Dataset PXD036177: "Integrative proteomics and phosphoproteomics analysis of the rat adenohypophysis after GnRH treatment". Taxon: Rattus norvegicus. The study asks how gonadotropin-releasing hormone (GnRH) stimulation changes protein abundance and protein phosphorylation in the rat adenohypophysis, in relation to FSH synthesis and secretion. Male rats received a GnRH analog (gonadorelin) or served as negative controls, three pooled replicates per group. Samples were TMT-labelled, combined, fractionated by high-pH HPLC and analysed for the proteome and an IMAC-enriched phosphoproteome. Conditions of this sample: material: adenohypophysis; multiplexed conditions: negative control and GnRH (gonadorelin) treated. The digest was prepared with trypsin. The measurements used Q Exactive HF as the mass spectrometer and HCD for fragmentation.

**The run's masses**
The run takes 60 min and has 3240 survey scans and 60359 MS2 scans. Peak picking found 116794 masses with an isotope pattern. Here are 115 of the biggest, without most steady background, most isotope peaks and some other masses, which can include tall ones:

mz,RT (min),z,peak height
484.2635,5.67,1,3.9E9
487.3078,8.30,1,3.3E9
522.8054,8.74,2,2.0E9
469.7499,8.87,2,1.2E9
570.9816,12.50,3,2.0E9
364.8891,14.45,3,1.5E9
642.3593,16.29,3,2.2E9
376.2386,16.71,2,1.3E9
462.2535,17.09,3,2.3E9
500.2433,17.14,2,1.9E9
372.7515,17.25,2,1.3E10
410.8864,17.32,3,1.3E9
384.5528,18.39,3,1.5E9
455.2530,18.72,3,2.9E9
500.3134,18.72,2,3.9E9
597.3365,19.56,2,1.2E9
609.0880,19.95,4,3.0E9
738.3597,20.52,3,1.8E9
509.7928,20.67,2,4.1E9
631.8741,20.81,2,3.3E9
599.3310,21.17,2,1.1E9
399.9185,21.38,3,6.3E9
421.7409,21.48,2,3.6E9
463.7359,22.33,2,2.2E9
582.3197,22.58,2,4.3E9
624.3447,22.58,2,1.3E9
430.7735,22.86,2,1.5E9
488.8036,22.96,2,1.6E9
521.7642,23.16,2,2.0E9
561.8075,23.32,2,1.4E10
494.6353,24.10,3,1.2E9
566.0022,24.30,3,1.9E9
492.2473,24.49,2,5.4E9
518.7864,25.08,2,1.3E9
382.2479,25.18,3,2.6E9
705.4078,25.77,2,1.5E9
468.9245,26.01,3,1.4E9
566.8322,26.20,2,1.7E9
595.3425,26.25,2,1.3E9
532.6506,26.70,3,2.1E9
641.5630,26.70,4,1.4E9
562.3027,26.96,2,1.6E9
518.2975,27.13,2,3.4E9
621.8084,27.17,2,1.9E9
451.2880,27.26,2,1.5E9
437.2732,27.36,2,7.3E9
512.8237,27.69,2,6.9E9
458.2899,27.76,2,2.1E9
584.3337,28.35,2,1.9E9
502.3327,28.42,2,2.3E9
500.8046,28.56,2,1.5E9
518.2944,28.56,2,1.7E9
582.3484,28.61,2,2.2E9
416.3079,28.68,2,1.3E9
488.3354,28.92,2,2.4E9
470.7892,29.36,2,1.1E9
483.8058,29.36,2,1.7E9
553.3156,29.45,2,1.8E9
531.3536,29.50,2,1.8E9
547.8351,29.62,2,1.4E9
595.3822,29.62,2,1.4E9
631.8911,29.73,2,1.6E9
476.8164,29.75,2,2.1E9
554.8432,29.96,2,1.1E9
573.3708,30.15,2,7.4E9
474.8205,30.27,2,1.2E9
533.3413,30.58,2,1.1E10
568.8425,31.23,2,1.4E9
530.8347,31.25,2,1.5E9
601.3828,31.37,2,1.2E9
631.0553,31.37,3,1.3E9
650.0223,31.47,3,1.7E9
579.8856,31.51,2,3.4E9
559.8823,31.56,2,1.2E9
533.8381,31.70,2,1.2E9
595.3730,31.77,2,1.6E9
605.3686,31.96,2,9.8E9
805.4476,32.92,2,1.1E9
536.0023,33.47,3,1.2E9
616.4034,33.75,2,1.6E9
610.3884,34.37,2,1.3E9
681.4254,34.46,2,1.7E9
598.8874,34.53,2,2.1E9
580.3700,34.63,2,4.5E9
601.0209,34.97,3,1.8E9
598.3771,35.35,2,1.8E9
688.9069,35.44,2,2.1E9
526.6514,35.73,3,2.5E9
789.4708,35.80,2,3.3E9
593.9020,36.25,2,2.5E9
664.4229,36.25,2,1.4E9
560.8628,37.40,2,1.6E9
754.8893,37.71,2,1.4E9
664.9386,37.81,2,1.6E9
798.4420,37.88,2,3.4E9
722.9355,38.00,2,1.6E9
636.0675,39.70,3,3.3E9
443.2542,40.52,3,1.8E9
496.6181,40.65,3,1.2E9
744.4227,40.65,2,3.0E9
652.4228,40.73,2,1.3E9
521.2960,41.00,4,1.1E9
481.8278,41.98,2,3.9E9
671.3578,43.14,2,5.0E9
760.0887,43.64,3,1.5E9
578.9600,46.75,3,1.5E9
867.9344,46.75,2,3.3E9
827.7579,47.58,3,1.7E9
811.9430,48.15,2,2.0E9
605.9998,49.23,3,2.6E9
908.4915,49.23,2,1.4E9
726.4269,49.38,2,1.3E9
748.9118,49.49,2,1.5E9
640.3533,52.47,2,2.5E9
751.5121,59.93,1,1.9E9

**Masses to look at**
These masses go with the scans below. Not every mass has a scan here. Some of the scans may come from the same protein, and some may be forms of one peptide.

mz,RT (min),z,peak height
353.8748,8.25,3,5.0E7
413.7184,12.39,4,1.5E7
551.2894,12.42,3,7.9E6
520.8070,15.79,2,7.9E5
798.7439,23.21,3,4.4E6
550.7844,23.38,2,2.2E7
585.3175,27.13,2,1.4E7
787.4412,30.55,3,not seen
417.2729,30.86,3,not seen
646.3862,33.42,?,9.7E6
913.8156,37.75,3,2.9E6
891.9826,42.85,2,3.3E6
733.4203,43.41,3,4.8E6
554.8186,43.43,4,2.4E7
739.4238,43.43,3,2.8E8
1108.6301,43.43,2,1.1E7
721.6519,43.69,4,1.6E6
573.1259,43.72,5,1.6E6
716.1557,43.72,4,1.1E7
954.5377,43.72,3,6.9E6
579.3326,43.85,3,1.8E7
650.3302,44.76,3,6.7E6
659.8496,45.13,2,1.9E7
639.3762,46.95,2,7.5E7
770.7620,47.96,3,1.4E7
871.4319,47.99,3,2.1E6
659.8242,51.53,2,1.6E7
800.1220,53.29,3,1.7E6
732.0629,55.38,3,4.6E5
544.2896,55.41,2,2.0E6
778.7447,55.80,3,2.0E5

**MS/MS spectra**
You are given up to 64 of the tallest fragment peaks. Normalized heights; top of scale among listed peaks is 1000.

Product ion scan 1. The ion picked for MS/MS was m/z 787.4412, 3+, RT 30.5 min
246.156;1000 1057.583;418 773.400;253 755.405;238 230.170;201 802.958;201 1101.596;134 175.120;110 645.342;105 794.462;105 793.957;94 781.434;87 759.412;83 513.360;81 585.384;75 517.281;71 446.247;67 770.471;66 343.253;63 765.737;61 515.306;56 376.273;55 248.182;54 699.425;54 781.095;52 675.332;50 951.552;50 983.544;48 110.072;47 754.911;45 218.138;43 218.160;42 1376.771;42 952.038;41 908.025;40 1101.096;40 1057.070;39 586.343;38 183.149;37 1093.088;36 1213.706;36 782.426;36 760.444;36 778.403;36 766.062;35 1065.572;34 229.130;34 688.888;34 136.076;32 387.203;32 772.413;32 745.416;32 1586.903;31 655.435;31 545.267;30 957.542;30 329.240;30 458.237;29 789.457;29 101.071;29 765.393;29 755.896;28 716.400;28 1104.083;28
Assignment: (+229.16)-SEAQQPIYTK(+229.16)PLSPDAR via the M+1 peak
Certainty: firm
Peak assignments: 101.07 = imm(Q) | 136.08 = imm(Y) | 175.12 = y1 | 229.13 = y2-NH3 | 230.17 = tag ion | 246.16 = y2 | 446.25 = b2 | 458.24 = y4 | 517.28 = b3 | 545.27 = y5 | 645.34 = b4 | 655.44 = int(K(+229.16)PLS) | 688.89 = y10++ | 755.41 = y7 | 773.40 = b5 | 781.10 = parent-H2O+++ | 781.43 = parent-NH3+++ | 793.96 = y12++ | 794.46 = y12++ M+1 | 802.96 = b10++ | 908.03 = b12++ | 951.55 = b13++ | 957.54 = y15++ | 983.54 = b7 | 1057.58 = b15++ | 1093.09 = b16++ | 1213.71 = y9 | 1376.77 = y10 | 1586.90 = y12

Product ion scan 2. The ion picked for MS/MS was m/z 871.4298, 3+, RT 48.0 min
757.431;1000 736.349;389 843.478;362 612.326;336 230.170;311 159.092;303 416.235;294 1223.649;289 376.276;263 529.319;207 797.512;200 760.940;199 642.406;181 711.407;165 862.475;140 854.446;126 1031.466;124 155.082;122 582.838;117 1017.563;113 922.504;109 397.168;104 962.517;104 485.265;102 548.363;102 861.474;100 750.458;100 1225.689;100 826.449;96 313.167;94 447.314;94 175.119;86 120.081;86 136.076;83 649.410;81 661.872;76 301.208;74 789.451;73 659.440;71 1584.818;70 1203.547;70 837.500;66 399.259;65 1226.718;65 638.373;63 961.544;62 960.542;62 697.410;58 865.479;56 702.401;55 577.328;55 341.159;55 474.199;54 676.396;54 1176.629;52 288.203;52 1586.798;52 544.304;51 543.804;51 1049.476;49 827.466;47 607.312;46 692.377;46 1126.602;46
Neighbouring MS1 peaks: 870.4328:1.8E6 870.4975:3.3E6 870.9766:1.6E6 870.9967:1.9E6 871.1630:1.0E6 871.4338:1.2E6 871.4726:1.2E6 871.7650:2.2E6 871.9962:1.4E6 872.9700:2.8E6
Assignment: (+229.16)-S(+79.97)PLEPESPGWPGFGDTTTAK(+229.16)
Certainty: firm
Peak assignments: 120.08 = imm(F) | 159.09 = imm(W) | 230.17 = tag ion | 341.16 = int(PGW) | 376.28 = y1 | 397.17 = b1 | 447.31 = y2 | 474.20 = int(PGFGD) | 548.36 = y3 | 607.31 = b3 | 612.33 = y10++ | 638.37 = b4-H3PO4 | 649.41 = y4 | 736.35 = b4 | 750.46 = y5 | 865.48 = y6 | 922.50 = y7 | 1031.47 = b7-H2O | 1049.48 = b7 | 1126.60 = y9 | 1203.55 = b9 | 1223.65 = y10

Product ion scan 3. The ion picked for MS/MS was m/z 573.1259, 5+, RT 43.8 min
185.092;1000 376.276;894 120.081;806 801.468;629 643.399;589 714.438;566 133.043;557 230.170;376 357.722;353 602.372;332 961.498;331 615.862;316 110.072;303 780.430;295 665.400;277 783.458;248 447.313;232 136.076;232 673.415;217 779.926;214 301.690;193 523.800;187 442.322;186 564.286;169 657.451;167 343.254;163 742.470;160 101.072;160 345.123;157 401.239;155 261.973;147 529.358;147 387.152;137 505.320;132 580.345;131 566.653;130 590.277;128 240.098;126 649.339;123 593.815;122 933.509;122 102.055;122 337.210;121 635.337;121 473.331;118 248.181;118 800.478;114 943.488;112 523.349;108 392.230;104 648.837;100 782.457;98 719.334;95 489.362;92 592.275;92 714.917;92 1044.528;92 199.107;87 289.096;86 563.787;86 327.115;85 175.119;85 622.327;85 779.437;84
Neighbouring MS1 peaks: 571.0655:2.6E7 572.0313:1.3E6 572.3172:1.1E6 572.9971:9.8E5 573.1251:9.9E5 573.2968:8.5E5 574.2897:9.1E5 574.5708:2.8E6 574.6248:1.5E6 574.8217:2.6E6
Assignment: (+229.16)-QVIHPNQIAVVQEQFTPTPEK(+229.16)
Certainty: good
Peak assignments: 101.07 = imm(Q) | 102.06 = imm(E) | 110.07 = imm(H) | 120.08 = imm(F) | 230.17 = tag ion | 301.69 = y3++ | 376.28 = y1 | 392.23 = y5-NH3++ | 505.32 = y2 | 523.80 = b7++ | 580.35 = b8++ | 602.37 = y3 | 615.86 = b9++ | 665.40 = b10++ | 782.46 = y5-H2O | 800.48 = y5

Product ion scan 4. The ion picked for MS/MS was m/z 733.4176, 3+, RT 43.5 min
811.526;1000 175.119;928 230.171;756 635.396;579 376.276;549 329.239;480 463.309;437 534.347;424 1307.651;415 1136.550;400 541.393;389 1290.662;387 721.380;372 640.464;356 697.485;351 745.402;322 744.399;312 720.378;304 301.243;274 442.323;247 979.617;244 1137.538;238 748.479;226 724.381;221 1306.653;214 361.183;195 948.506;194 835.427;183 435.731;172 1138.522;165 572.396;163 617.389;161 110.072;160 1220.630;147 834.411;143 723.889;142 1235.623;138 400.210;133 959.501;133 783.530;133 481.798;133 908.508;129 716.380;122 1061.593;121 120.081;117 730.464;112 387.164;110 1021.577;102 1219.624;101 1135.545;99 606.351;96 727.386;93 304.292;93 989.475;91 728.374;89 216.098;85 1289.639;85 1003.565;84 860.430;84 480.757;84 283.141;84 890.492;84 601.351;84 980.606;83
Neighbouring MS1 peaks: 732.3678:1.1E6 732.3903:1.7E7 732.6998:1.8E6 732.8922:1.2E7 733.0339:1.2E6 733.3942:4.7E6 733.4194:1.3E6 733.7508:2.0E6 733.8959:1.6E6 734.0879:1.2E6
Assignment: unknown

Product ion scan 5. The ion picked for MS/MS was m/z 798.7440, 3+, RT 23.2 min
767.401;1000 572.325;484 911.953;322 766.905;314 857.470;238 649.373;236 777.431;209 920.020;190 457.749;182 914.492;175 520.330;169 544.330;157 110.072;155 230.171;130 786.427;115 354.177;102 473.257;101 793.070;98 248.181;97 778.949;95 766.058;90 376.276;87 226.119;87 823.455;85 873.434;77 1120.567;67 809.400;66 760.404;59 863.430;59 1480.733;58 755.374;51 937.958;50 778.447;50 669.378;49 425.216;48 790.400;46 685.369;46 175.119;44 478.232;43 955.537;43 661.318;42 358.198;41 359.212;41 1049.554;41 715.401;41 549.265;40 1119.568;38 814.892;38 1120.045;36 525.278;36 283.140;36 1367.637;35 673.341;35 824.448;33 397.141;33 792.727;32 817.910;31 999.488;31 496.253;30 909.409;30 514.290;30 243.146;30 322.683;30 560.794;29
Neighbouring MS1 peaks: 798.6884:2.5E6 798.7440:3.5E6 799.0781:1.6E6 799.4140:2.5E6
Assignment: (+229.16)-ENVPPGPEAC(+57.02)SIHQEGSK(+229.16)
Certainty: firm
Peak assignments: 110.07 = imm(H) | 230.17 = tag ion | 359.21 = b1 | 376.28 = y1 | 457.75 = y6++ | 473.26 = b2 | 478.23 = int(PPGPE) | 514.29 = y7++ | 520.33 = y3 | 544.33 = a3 | 549.27 = int(PPGPEA) | 572.33 = b3 | 649.37 = y4 | 669.38 = b4 | 673.34 = y10++ | 760.40 = y5-NH3 | 777.43 = y5 | 793.07 = parent-NH3+++ | 809.40 = b13++ | 814.89 = y13++ | 823.46 = b6 | 863.43 = y14++ | 873.43 = b14++ | 911.95 = y15++ | 914.49 = y6 | 937.96 = b15++ | 1049.55 = b8 | 1367.64 = b11 | 1480.73 = b12

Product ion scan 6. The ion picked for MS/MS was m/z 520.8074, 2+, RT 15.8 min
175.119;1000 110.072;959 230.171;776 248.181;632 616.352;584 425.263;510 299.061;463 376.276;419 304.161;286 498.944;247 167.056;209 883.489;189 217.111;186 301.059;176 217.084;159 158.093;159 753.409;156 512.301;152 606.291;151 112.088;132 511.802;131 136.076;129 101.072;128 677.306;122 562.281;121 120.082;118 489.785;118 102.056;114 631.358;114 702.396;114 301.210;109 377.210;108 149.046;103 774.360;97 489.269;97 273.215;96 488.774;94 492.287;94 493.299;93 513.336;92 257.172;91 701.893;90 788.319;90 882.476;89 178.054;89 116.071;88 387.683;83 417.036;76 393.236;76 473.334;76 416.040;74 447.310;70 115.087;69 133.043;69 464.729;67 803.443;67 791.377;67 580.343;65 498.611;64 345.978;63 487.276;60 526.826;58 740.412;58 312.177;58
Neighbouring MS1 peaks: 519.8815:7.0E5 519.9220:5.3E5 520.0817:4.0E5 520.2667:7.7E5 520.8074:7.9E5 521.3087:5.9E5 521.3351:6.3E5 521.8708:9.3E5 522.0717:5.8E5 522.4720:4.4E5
Assignment: (+229.16)-AISDHIR
Certainty: fair
Peak assignments: 110.07 = imm(H) | 112.09 = imm(R-NH3) | 158.09 = y1-NH3 | 175.12 = y1 | 230.17 = tag ion | 273.22 = a1 | 301.21 = b1 | 377.21 = b5++ | 425.26 = y3 | 473.33 = a3 | 511.80 = parent-H2O++ | 512.30 = parent-NH3++ | 616.35 = b4 | 740.41 = y6 | 753.41 = b5

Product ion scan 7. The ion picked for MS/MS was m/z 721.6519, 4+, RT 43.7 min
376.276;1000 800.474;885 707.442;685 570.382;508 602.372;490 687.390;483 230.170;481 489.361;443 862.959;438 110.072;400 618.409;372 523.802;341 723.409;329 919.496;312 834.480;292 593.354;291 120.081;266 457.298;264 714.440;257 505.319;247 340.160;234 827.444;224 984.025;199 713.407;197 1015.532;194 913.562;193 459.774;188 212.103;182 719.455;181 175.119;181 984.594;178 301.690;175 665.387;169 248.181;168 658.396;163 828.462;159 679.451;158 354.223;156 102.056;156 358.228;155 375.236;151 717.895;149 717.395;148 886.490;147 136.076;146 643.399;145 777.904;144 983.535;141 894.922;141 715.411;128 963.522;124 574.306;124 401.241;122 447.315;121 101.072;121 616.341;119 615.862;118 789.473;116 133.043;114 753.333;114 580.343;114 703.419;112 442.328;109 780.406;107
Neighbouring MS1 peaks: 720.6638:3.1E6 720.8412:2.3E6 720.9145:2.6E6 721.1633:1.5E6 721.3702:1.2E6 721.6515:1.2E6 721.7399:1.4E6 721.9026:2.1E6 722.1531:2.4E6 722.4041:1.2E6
Compared with scan 3, this peptide measures about 21.99 Da heavier. The peaks in common include scan 3's b7++, b8++, b9++, y1, y2, y3, y3++ and y5.
Assignment: (+229.16)-QVIHPNQIAVVQEQFTPTPEK(+229.16) plus a sodium ion in place of a proton (+21.982 Da), site not determined
Certainty: good
Peak assignments: 101.07 = imm(Q) | 102.06 = imm(E) | 110.07 = imm(H) | 120.08 = imm(F) | 212.10 = int(PN) | 230.17 = tag ion | 301.69 = y3++ | 340.16 = int(PNQ) | 354.22 = b4++ | 358.23 = b1 | 376.28 = y1 | 457.30 = b2 | 459.77 = b6++ | 505.32 = y2 | 523.80 = b7++ | 570.38 = b3 | 580.34 = b8++ | 602.37 = y3 | 615.86 = b9++ | 679.45 = a4 | 703.42 = y4 | 707.44 = b4 | 717.40 = parent-NH3++++ | 777.90 = y11++ | 800.47 = y5 | 827.44 = y12++ | 862.96 = y13++ | 919.50 = y14++ | 983.54 = y15++

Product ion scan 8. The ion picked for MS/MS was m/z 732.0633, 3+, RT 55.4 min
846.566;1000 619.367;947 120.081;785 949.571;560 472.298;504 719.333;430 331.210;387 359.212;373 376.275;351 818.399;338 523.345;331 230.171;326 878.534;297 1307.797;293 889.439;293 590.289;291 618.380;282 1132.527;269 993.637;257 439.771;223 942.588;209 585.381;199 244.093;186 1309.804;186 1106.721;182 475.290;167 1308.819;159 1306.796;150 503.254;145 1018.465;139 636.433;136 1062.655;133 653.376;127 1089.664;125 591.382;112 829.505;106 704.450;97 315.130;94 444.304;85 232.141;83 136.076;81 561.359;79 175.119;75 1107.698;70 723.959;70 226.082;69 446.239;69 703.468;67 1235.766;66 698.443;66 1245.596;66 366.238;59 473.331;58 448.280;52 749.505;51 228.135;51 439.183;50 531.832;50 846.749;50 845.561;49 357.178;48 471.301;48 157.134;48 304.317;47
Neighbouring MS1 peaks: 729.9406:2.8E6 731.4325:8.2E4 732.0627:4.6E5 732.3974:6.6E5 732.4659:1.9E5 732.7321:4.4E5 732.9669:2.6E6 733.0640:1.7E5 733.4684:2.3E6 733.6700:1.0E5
Assignment: (+229.16)-FALGIFAINEAVESGDVGR
Certainty: firm
Peak assignments: 120.08 = imm(F) | 175.12 = y1 | 230.17 = tag ion | 232.14 = y2 | 315.13 = int(NEA) | 331.21 = y3 | 357.18 = int(INE) | 446.24 = y4 | 448.28 = b2 | 503.25 = y5 | 561.36 = b3 | 590.29 = y6 | 618.38 = b4 | 719.33 = y7 | 818.40 = y8 | 878.53 = b6 | 889.44 = y9 | 949.57 = b7 | 1062.66 = b8 | 1132.53 = y11 | 1245.60 = y12

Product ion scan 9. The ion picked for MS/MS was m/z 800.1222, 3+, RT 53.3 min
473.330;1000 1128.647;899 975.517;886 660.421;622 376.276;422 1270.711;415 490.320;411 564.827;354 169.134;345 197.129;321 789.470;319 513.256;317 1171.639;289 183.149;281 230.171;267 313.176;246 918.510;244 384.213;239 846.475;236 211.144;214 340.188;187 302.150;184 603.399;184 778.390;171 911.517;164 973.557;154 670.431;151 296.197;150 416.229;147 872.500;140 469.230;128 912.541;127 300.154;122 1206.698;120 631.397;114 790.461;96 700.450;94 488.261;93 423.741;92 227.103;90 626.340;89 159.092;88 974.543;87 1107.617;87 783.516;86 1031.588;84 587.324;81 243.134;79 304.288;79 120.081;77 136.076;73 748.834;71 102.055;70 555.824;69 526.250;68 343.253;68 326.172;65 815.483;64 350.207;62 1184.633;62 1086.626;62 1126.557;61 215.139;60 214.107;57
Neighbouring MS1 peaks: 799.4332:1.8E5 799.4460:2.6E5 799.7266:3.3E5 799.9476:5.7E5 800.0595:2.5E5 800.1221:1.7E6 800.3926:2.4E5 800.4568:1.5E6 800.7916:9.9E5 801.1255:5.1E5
Assignment: (+229.16)-LM(+15.99)LGWEPVVPLEEGLNK(+229.16)
Certainty: firm
Peak assignments: 102.06 = imm(E) | 159.09 = imm(W) | 169.13 = int(PV-CO) | 183.15 = int(PL-CO) | 197.13 = int(PV) | 211.14 = int(PL) | 215.14 = int(LE-CO) | 227.10 = int(EP) | 230.17 = tag ion | 243.13 = int(LE) | 296.20 = int(PVV) | 300.15 = int(EGL) | 326.17 = int(EPV) | 340.19 = int(PLE) | 343.25 = b1 | 376.28 = y1 | 469.23 = int(PLEE) | 490.32 = y2 | 526.25 = int(PLEEG) | 555.82 = y8-H2O++ | 564.83 = y8++ | 603.40 = y3 | 660.42 = y4 | 789.47 = y5 | 846.48 = b5 | 911.52 = b6-CH4SO | 918.51 = y6 | 975.52 = b6 | 1031.59 = y7 | 1128.65 = y8 | 1171.64 = b8 | 1270.71 = b9

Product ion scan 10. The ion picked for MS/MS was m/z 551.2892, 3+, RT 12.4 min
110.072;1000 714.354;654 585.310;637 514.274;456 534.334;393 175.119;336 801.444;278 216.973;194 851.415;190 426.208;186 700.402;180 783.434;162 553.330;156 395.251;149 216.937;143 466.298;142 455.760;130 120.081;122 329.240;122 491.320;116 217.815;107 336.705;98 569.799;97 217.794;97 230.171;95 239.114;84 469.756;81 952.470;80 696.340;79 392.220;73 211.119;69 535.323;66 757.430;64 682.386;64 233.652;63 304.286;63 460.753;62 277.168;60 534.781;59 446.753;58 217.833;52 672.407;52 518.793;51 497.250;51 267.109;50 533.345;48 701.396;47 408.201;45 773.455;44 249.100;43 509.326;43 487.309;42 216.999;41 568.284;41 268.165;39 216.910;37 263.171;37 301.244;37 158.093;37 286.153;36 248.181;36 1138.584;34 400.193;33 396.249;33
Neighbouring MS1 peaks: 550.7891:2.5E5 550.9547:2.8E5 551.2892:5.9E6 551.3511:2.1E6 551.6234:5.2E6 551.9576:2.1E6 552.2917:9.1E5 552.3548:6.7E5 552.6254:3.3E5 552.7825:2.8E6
Assignment: (+229.16)-VHSFTHEAPNQR
Certainty: firm
Peak assignments: 110.07 = imm(H) | 120.08 = imm(F) | 158.09 = y1-NH3 | 175.12 = y1 | 211.12 = int(TH-CO) | 230.17 = tag ion | 233.65 = b2++ | 239.11 = int(TH) | 249.10 = int(HE-H2O) | 267.11 = int(HE) | 268.17 = b3-H2O++ | 277.17 = b3++ | 286.15 = y2-NH3 | 301.24 = a1 | 329.24 = b1 | 392.22 = b5-H2O++ | 400.19 = y3-NH3 | 426.21 = y7++ | 460.75 = b6-H2O++ | 466.30 = b2 | 469.76 = b6++ | 497.25 = y4-NH3 | 514.27 = y4 | 535.32 = b3-H2O | 553.33 = b3 | 568.28 = y5-NH3 | 569.80 = b8++ | 585.31 = y5 | 672.41 = a4 | 682.39 = b4-H2O | 696.34 = y6-H2O | 700.40 = b4 | 714.35 = y6 | 773.46 = a5 | 783.43 = b5-H2O | 801.44 = b5 | 851.42 = y7 | 952.47 = y8 | 1138.58 = b8

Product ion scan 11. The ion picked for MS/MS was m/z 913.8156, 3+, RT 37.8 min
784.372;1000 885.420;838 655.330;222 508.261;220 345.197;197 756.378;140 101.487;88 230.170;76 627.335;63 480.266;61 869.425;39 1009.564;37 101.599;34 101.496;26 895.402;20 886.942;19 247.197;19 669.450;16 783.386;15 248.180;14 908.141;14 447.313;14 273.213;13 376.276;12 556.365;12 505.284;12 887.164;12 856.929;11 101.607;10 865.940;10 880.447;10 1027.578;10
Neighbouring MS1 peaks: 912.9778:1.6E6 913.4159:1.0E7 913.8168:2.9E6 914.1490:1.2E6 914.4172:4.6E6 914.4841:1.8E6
Assignment: (+229.16)-NVIIWGN(+0.98)HSSTQYPDVNHAK(+229.16)
Certainty: good
Peak assignments: 230.17 = tag ion | 376.28 = y1 | 447.31 = y2 | 505.28 = y7++ | 556.37 = b3 | 669.45 = b4 | 856.93 = y13++ | 865.94 = b13++ | 908.14 = parent-NH3+++ | 1009.56 = y7 | 1027.58 = b7

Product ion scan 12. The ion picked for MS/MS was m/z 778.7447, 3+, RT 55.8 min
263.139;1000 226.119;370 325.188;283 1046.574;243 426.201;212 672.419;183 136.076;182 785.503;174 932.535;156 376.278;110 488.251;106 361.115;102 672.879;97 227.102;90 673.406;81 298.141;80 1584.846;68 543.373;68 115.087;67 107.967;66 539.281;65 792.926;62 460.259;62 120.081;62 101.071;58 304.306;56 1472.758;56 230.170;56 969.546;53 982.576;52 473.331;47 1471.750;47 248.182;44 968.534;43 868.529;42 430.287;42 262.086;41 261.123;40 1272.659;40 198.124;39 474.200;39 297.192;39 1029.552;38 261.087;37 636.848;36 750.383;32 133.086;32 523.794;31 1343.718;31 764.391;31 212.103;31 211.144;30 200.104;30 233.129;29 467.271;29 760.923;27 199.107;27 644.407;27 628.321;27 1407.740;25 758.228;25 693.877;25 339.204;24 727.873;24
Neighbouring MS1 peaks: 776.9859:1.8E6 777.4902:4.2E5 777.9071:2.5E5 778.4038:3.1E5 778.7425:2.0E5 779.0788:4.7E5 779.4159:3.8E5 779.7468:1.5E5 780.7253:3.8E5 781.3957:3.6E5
Assignment: (+229.16)-TVLELM(+15.99)NPEAQLPQVYPF
Certainty: firm
Peak assignments: 101.07 = imm(Q) | 120.08 = imm(F) | 136.08 = imm(Y) | 198.12 = int(PQ-CO) | 199.11 = int(PE-CO) | 200.10 = int(AQ) | 211.14 = int(LP) | 212.10 = int(NP) | 226.12 = int(PQ) | 227.10 = int(PE) | 230.17 = tag ion | 233.13 = int(YP-CO) | 261.12 = int(YP) | 262.09 = int(M(+15.99)N) | 263.14 = y2 | 298.14 = int(PEA) | 325.19 = int(PQV) | 339.20 = int(QLP) | 426.20 = y3 | 430.29 = b2 | 488.25 = int(PQVY) | 539.28 = int(PEAQL) | 543.37 = b3 | 672.42 = b4 | 750.38 = y6 | 785.50 = b5 | 868.53 = b6-CH4SO | 932.54 = b6 | 982.58 = b7-CH4SO | 1029.55 = b7-NH3 | 1046.57 = b7 | 1272.66 = b9 | 1343.72 = b10 | 1471.75 = b11 | 1472.76 = b11 M+1 | 1584.85 = b12

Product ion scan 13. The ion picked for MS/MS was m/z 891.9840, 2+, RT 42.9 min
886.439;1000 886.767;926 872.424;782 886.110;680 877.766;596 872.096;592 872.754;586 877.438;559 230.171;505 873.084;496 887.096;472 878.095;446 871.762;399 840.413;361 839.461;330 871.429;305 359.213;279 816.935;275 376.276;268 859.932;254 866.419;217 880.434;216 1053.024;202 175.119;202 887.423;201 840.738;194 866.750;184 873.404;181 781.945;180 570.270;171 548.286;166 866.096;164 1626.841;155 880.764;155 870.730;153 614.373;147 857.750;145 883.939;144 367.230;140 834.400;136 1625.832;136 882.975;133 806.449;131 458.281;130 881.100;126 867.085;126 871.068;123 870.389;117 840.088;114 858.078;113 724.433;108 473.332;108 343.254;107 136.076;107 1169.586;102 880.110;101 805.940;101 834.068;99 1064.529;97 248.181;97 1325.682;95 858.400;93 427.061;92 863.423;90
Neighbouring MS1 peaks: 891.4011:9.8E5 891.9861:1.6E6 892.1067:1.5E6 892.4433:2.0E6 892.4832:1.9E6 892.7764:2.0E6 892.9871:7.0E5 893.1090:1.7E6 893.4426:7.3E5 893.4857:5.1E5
Assignment: (+229.16)-EVGVYEALK(+229.16)DDS
Certainty: fair
Peak assignments: 136.08 = imm(Y) | 230.17 = tag ion | 359.21 = b1 | 458.28 = b2 | 614.37 = b4 | 724.43 = b9++ | 781.95 = b10++ | 806.45 = y5 | 839.46 = b11++ | 882.98 = parent-H2O++ | 1169.59 = y8 | 1325.68 = y10

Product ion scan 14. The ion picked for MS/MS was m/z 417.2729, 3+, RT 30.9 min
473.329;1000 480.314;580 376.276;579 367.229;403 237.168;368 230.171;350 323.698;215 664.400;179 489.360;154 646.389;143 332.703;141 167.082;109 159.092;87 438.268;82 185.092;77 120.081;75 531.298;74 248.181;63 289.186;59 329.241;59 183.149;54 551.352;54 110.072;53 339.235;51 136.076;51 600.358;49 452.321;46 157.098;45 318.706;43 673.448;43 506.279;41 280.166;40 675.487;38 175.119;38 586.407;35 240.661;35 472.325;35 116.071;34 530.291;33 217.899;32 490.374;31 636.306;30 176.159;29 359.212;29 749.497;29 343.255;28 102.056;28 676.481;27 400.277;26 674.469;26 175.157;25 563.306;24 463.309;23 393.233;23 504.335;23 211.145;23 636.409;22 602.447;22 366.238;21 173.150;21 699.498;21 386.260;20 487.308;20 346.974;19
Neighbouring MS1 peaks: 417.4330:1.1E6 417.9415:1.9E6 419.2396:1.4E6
Assignment: (+229.16)-HLPSLPK(+229.16)
Certainty: firm
Peak assignments: 110.07 = imm(H) | 157.10 = int(PS-CO) | 167.08 = int(PS-H2O) | 183.15 = int(LP-CO) | 185.09 = int(PS) | 211.15 = int(LP) | 230.17 = tag ion | 237.17 = y2++ | 240.66 = b2++ | 289.19 = b3++ | 323.70 = b4-H2O++ | 332.70 = b4++ | 339.24 = a1 | 367.23 = b1 | 376.28 = y1 | 452.32 = a2 | 473.33 = y2 | 480.31 = b2 | 586.41 = y3 | 646.39 = b4-H2O | 664.40 = b4 | 673.45 = y4

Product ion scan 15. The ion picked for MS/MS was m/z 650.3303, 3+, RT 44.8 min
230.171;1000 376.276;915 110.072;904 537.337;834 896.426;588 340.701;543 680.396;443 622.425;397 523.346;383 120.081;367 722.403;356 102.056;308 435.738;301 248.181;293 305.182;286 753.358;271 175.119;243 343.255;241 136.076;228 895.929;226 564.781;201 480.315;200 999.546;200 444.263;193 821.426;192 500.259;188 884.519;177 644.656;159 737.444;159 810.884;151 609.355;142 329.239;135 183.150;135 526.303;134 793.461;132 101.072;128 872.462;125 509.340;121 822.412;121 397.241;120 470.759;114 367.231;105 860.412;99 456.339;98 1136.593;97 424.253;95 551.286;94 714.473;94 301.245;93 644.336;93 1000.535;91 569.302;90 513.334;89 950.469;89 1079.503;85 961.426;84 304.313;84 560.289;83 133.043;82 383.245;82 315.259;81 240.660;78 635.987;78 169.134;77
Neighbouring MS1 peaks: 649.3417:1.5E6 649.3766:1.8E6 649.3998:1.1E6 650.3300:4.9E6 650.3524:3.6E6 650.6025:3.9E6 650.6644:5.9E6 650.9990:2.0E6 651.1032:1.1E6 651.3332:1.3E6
Assignment: unknown

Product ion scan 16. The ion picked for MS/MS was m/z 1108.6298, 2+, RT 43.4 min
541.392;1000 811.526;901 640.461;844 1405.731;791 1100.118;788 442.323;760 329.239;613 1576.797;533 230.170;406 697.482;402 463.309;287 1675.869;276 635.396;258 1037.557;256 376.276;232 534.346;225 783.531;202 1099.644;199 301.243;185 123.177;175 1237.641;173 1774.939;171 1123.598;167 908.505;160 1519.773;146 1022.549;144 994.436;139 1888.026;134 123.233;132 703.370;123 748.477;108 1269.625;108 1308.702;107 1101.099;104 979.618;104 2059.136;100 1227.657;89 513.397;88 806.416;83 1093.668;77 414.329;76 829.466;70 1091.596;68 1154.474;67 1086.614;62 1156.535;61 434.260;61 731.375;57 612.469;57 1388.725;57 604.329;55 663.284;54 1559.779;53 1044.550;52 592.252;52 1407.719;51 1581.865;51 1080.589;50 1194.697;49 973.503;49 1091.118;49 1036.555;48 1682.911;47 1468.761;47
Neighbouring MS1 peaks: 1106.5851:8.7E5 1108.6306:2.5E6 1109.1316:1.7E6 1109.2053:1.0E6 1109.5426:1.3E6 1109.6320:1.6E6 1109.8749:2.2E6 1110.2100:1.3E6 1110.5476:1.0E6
Assignment: (+229.16)-VIVVGNPANTNC(+57.02)LTASK(+229.16)
Certainty: firm
Peak assignments: 230.17 = tag ion | 301.24 = a1 | 329.24 = b1 | 376.28 = y1 | 414.33 = a2 | 442.32 = b2 | 463.31 = y2 | 513.40 = a3 | 534.35 = y3 | 541.39 = b3 | 612.47 = a4 | 635.40 = y4 | 640.46 = b4 | 697.48 = b5 | 703.37 = y11++ | 748.48 = y5 | 783.53 = a6 | 811.53 = b6 | 908.51 = y6 | 979.62 = b8 | 1022.55 = y7 | 1093.67 = b9 | 1100.12 = parent-NH3++ | 1123.60 = y8 | 1194.70 = b10 | 1237.64 = y9 | 1405.73 = y11 | 1519.77 = y12 | 1559.78 = y13-NH3 | 1576.80 = y13 | 1581.87 = b13 | 1675.87 = y14 | 1682.91 = b14 | 1774.94 = y15 | 1888.03 = y16

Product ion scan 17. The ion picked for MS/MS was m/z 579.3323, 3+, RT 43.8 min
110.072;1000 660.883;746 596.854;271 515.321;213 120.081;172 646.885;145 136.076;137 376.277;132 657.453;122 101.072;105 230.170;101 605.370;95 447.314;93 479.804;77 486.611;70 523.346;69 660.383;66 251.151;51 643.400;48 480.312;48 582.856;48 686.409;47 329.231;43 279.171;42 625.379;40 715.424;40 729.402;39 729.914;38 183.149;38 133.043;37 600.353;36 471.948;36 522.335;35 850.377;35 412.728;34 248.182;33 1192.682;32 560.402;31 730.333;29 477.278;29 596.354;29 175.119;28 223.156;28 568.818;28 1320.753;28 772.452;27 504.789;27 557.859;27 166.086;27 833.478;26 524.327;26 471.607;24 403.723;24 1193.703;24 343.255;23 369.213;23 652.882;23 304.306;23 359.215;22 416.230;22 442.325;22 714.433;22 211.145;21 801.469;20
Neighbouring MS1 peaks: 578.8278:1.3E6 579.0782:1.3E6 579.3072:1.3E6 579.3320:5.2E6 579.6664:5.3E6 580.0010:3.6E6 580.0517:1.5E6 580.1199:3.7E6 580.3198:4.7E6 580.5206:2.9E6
Assignment: (+229.16)-EK(+229.16)LEAYQHLF
Certainty: firm
Peak assignments: 101.07 = imm(Q) | 110.07 = imm(H) | 120.08 = imm(F) | 136.08 = imm(Y) | 166.09 = y1 | 223.16 = int(HL-CO) | 230.17 = tag ion | 251.15 = int(HL) | 279.17 = y2 | 359.22 = b1 | 416.23 = y3 | 479.80 = b4++ | 515.32 = b5++ | 596.85 = b6++ | 660.88 = b7++ | 1320.75 = b7

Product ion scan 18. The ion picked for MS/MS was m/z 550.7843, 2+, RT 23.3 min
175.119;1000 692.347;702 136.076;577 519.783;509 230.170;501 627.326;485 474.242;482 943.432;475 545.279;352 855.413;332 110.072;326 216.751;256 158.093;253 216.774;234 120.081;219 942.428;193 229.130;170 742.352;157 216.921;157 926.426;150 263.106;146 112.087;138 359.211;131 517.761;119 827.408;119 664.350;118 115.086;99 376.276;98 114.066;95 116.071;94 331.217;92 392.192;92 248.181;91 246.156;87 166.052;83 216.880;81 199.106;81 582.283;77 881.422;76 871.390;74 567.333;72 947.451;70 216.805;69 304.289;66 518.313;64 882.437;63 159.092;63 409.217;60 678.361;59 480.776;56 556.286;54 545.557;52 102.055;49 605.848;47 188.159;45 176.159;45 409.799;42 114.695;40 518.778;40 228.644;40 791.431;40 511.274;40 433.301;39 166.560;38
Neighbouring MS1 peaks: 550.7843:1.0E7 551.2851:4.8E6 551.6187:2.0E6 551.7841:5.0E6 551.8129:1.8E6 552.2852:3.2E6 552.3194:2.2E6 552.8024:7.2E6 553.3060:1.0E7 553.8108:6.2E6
Assignment: (+229.16)-EDAFYAR
Certainty: firm
Peak assignments: 102.06 = imm(E) | 112.09 = imm(R-NH3) | 120.08 = imm(F) | 136.08 = imm(Y) | 158.09 = y1-NH3 | 175.12 = y1 | 229.13 = y2-NH3 | 230.17 = tag ion | 246.16 = y2 | 331.22 = a1 | 359.21 = b1 | 392.19 = y3-NH3 | 409.22 = y3 | 474.24 = b2 | 545.28 = b3 | 556.29 = y4 | 627.33 = y5 | 664.35 = a4 | 692.35 = b4 | 742.35 = y6 | 855.41 = b5

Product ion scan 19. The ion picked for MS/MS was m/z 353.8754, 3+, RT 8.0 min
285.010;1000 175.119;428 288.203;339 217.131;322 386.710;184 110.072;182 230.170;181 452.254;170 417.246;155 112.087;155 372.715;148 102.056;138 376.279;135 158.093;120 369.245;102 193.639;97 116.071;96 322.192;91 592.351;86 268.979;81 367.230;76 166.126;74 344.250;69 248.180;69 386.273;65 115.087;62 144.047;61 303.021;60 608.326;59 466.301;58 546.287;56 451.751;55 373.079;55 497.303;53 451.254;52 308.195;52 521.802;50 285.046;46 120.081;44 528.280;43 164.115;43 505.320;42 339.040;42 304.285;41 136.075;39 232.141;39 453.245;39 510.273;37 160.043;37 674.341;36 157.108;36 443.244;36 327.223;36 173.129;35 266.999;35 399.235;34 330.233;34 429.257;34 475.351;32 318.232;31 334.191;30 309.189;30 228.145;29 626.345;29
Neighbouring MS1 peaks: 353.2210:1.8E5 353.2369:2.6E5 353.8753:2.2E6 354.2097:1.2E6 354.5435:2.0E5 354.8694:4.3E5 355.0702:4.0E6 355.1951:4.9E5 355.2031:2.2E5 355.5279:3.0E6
Assignment: not identified

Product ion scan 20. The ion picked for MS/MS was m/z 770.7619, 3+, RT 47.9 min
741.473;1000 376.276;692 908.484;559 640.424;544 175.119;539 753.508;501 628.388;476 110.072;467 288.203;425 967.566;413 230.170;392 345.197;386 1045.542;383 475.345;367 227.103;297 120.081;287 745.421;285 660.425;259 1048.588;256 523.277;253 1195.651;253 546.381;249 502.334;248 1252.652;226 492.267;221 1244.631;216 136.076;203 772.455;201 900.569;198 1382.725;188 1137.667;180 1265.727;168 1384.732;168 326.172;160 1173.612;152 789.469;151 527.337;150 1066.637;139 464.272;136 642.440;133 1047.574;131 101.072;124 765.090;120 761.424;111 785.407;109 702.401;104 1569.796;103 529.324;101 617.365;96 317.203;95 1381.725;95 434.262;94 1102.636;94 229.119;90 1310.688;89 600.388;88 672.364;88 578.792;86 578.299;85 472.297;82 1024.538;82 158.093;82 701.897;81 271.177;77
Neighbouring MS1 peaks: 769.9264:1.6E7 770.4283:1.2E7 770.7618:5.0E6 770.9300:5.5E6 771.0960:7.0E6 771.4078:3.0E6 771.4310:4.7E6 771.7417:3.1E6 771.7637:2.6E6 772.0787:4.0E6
Assignment: (+229.16)-LEGVLPEVAQHYQDTLIR
Certainty: firm
Peak assignments: 101.07 = imm(Q) | 110.07 = imm(H) | 136.08 = imm(Y) | 158.09 = y1-NH3 | 175.12 = y1 | 227.10 = int(PE) | 229.12 = int(EV) | 230.17 = tag ion | 271.18 = y2-NH3 | 288.20 = y2 | 326.17 = int(PEV) | 472.30 = b2 | 502.33 = y4 | 523.28 = y8++ | 529.32 = b3 | 578.30 = y9-H2O++ | 578.79 = y9-NH3++ | 600.39 = a4 | 617.37 = y5 | 628.39 = b4 | 672.36 = y11++ | 701.90 = b11++ | 702.40 = b11++ M+1 | 741.47 = b5 | 745.42 = y6 | 765.09 = parent-NH3+++ | 785.41 = y13++ | 908.48 = y7 | 967.57 = b7 | 1045.54 = y8 | 1066.64 = b8 | 1137.67 = b9 | 1173.61 = y9 | 1244.63 = y10 | 1265.73 = b10 | 1569.80 = y13

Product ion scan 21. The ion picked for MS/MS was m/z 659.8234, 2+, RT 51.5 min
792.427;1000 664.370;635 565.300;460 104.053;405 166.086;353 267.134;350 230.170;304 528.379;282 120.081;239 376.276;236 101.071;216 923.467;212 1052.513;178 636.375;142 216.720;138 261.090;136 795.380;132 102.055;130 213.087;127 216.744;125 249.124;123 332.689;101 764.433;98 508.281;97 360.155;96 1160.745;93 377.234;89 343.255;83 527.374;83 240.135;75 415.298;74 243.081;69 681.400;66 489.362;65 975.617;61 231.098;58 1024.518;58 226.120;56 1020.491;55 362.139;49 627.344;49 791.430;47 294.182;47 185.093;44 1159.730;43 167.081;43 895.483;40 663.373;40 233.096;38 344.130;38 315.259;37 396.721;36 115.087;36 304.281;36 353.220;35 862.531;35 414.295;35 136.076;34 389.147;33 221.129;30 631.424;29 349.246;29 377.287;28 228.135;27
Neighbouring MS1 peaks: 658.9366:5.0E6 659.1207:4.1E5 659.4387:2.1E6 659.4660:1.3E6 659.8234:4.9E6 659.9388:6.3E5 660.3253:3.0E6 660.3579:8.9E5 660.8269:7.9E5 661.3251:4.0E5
Assignment: (+229.16)-FMGVQMETF
Certainty: firm
Peak assignments: 101.07 = imm(Q) | 102.06 = imm(E) | 104.05 = imm(M) | 120.08 = imm(F) | 166.09 = y1 | 213.09 = int(ET-H2O) | 228.14 = int(VQ) | 230.17 = tag ion | 231.10 = int(ET) | 233.10 = int(ME-CO) | 243.08 = int(ME-H2O) | 249.12 = y2-H2O | 261.09 = int(ME) | 267.13 = y2 | 344.13 = int(MET-H2O) | 349.25 = a1 | 362.14 = int(MET) | 389.15 = int(QME) | 508.28 = b2 | 565.30 = b3 | 636.38 = a4 | 664.37 = b4 | 764.43 = a5 | 792.43 = b5 | 923.47 = b6 | 1024.52 = a7 | 1052.51 = b7

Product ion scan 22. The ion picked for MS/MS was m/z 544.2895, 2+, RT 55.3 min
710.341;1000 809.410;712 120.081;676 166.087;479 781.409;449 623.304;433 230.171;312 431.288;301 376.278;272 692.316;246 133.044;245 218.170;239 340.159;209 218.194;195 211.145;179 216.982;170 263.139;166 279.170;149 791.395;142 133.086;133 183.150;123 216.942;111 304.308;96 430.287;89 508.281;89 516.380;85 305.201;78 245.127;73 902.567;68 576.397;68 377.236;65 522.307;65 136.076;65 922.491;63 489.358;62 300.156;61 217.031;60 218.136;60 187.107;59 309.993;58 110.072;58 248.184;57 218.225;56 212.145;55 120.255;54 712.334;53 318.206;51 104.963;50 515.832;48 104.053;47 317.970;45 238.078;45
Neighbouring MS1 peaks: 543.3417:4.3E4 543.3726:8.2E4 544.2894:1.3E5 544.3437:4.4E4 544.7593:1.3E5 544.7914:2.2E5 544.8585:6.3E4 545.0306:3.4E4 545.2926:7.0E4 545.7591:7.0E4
Assignment: (+229.16)-FMDSVIF
Certainty: firm
Peak assignments: 104.05 = imm(M) | 120.08 = imm(F) | 166.09 = y1 | 187.11 = int(SV) | 230.17 = tag ion | 279.17 = y2 | 377.24 = b1 | 508.28 = b2 | 623.30 = b3 | 710.34 = b4 | 781.41 = a5 | 791.40 = b5-H2O | 809.41 = b5 | 922.49 = b6

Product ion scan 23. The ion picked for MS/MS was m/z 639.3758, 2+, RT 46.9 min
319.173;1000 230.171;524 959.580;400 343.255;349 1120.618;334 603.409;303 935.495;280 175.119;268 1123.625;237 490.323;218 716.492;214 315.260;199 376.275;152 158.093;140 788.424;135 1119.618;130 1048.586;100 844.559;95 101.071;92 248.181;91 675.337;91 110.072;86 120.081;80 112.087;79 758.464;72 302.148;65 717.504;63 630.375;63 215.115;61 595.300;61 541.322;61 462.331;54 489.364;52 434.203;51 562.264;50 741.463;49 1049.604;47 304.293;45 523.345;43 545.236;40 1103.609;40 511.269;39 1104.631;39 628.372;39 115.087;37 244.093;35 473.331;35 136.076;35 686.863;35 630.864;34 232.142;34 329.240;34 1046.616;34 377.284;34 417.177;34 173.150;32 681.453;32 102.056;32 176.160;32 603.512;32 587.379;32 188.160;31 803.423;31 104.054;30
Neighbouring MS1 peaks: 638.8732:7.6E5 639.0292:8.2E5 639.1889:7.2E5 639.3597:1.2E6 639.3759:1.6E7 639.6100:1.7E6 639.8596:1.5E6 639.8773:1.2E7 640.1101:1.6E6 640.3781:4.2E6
Assignment: (+229.16)-LFLLQDSGR
Certainty: firm
Peak assignments: 101.07 = imm(Q) | 112.09 = imm(R-NH3) | 120.08 = imm(F) | 158.09 = y1-NH3 | 175.12 = y1 | 215.12 = y2-NH3 | 230.17 = tag ion | 232.14 = y2 | 244.09 = int(QD) | 302.15 = y3-NH3 | 315.26 = a1 | 319.17 = y3 | 343.26 = b1 | 417.18 = y4-NH3 | 434.20 = y4 | 462.33 = a2 | 490.32 = b2 | 545.24 = y5-NH3 | 562.26 = y5 | 603.41 = b3 | 630.38 = parent-H2O++ | 630.86 = parent-NH3++ | 675.34 = y6 | 716.49 = b4 | 788.42 = y7 | 844.56 = b5 | 935.50 = y8 | 959.58 = b6 | 1046.62 = b7

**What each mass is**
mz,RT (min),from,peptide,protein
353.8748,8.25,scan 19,no label,-
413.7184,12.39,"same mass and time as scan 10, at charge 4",(+229.16)-VHSFTHEAPNQR,Wdr6
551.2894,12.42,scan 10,(+229.16)-VHSFTHEAPNQR,Wdr6
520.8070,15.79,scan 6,(+229.16)-AISDHIR (uncertain),"Mdh1, if the peptide is right"
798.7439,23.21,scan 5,(+229.16)-ENVPPGPEAC(+57.02)SIHQEGSK(+229.16),Lima1
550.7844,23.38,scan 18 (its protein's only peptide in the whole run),(+229.16)-EDAFYAR,Mboat7 (rests on one peptide)
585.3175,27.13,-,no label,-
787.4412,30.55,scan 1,(+229.16)-SEAQQPIYTK(+229.16)PLSPDAR via the M+1 peak,Lima1
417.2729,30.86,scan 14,(+229.16)-HLPSLPK(+229.16),Snx24
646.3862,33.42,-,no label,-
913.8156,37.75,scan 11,(+229.16)-NVIIWGN(+0.98)HSSTQYPDVNHAK(+229.16),Mdh1
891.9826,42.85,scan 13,(+229.16)-EVGVYEALK(+229.16)DDS (uncertain),"Mdh1, if the peptide is right"
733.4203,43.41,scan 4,no label,-
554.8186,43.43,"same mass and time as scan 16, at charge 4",(+229.16)-VIVVGNPANTNC(+57.02)LTASK(+229.16),Mdh1
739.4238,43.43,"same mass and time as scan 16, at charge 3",(+229.16)-VIVVGNPANTNC(+57.02)LTASK(+229.16),Mdh1
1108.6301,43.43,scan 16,(+229.16)-VIVVGNPANTNC(+57.02)LTASK(+229.16),Mdh1
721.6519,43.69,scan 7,"(+229.16)-QVIHPNQIAVVQEQFTPTPEK(+229.16) plus a sodium ion in place of a proton (+21.982 Da), site not determined",Clybl
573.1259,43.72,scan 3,(+229.16)-QVIHPNQIAVVQEQFTPTPEK(+229.16),Clybl
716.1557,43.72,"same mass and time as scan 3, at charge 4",(+229.16)-QVIHPNQIAVVQEQFTPTPEK(+229.16),Clybl
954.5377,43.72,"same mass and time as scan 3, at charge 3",(+229.16)-QVIHPNQIAVVQEQFTPTPEK(+229.16),Clybl
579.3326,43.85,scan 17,(+229.16)-EK(+229.16)LEAYQHLF,Iqgap1
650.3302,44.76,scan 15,no label,-
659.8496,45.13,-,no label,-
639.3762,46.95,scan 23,(+229.16)-LFLLQDSGR,Wdr6
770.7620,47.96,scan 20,(+229.16)-LEGVLPEVAQHYQDTLIR,Iqgap1
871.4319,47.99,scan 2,(+229.16)-S(+79.97)PLEPESPGWPGFGDTTTAK(+229.16),Lima1
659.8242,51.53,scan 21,(+229.16)-FMGVQMETF,Iqgap1
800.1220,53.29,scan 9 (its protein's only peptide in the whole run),(+229.16)-LM(+15.99)LGWEPVVPLEEGLNK(+229.16),Uxs1 (rests on one peptide)
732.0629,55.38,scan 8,(+229.16)-FALGIFAINEAVESGDVGR,Iqgap1
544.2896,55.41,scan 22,(+229.16)-FMDSVIF,Iqgap1
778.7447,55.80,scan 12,(+229.16)-TVLELM(+15.99)NPEAQLPQVYPF,Iqgap1

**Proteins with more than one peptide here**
- Scans 1, 2 and 5: 3 peptides of LIM domain and actin-binding protein 1 (Lima1, F1LR10). These scans cover residues 305-322, 348-364 and 697-716 of its 755 residues.
- Scans 8, 12, 17, 20, 21 and 22: 6 peptides of IQ motif containing GTPase activating protein 1 (Iqgap1, A0A8I6AJK7). These scans cover residues 526-543, 687-704, 742-760, 1086-1095, 1120-1126 and 1726-1734 of its 1776 residues.
- Scans 10 and 23: 2 peptides of tRNA (34-2'-O)-methyltransferase regulator WDR6 (Wdr6, Q5XFW6). These scans cover residues 894-902 and 920-931 of its 1125 residues.
- Scans 11 and 16: 2 peptides of Malate dehydrogenase, cytoplasmic (Mdh1, O88989). These scans cover residues 126-142 and 180-199 of its 334 residues. Scans 6 and 13 may belong here too.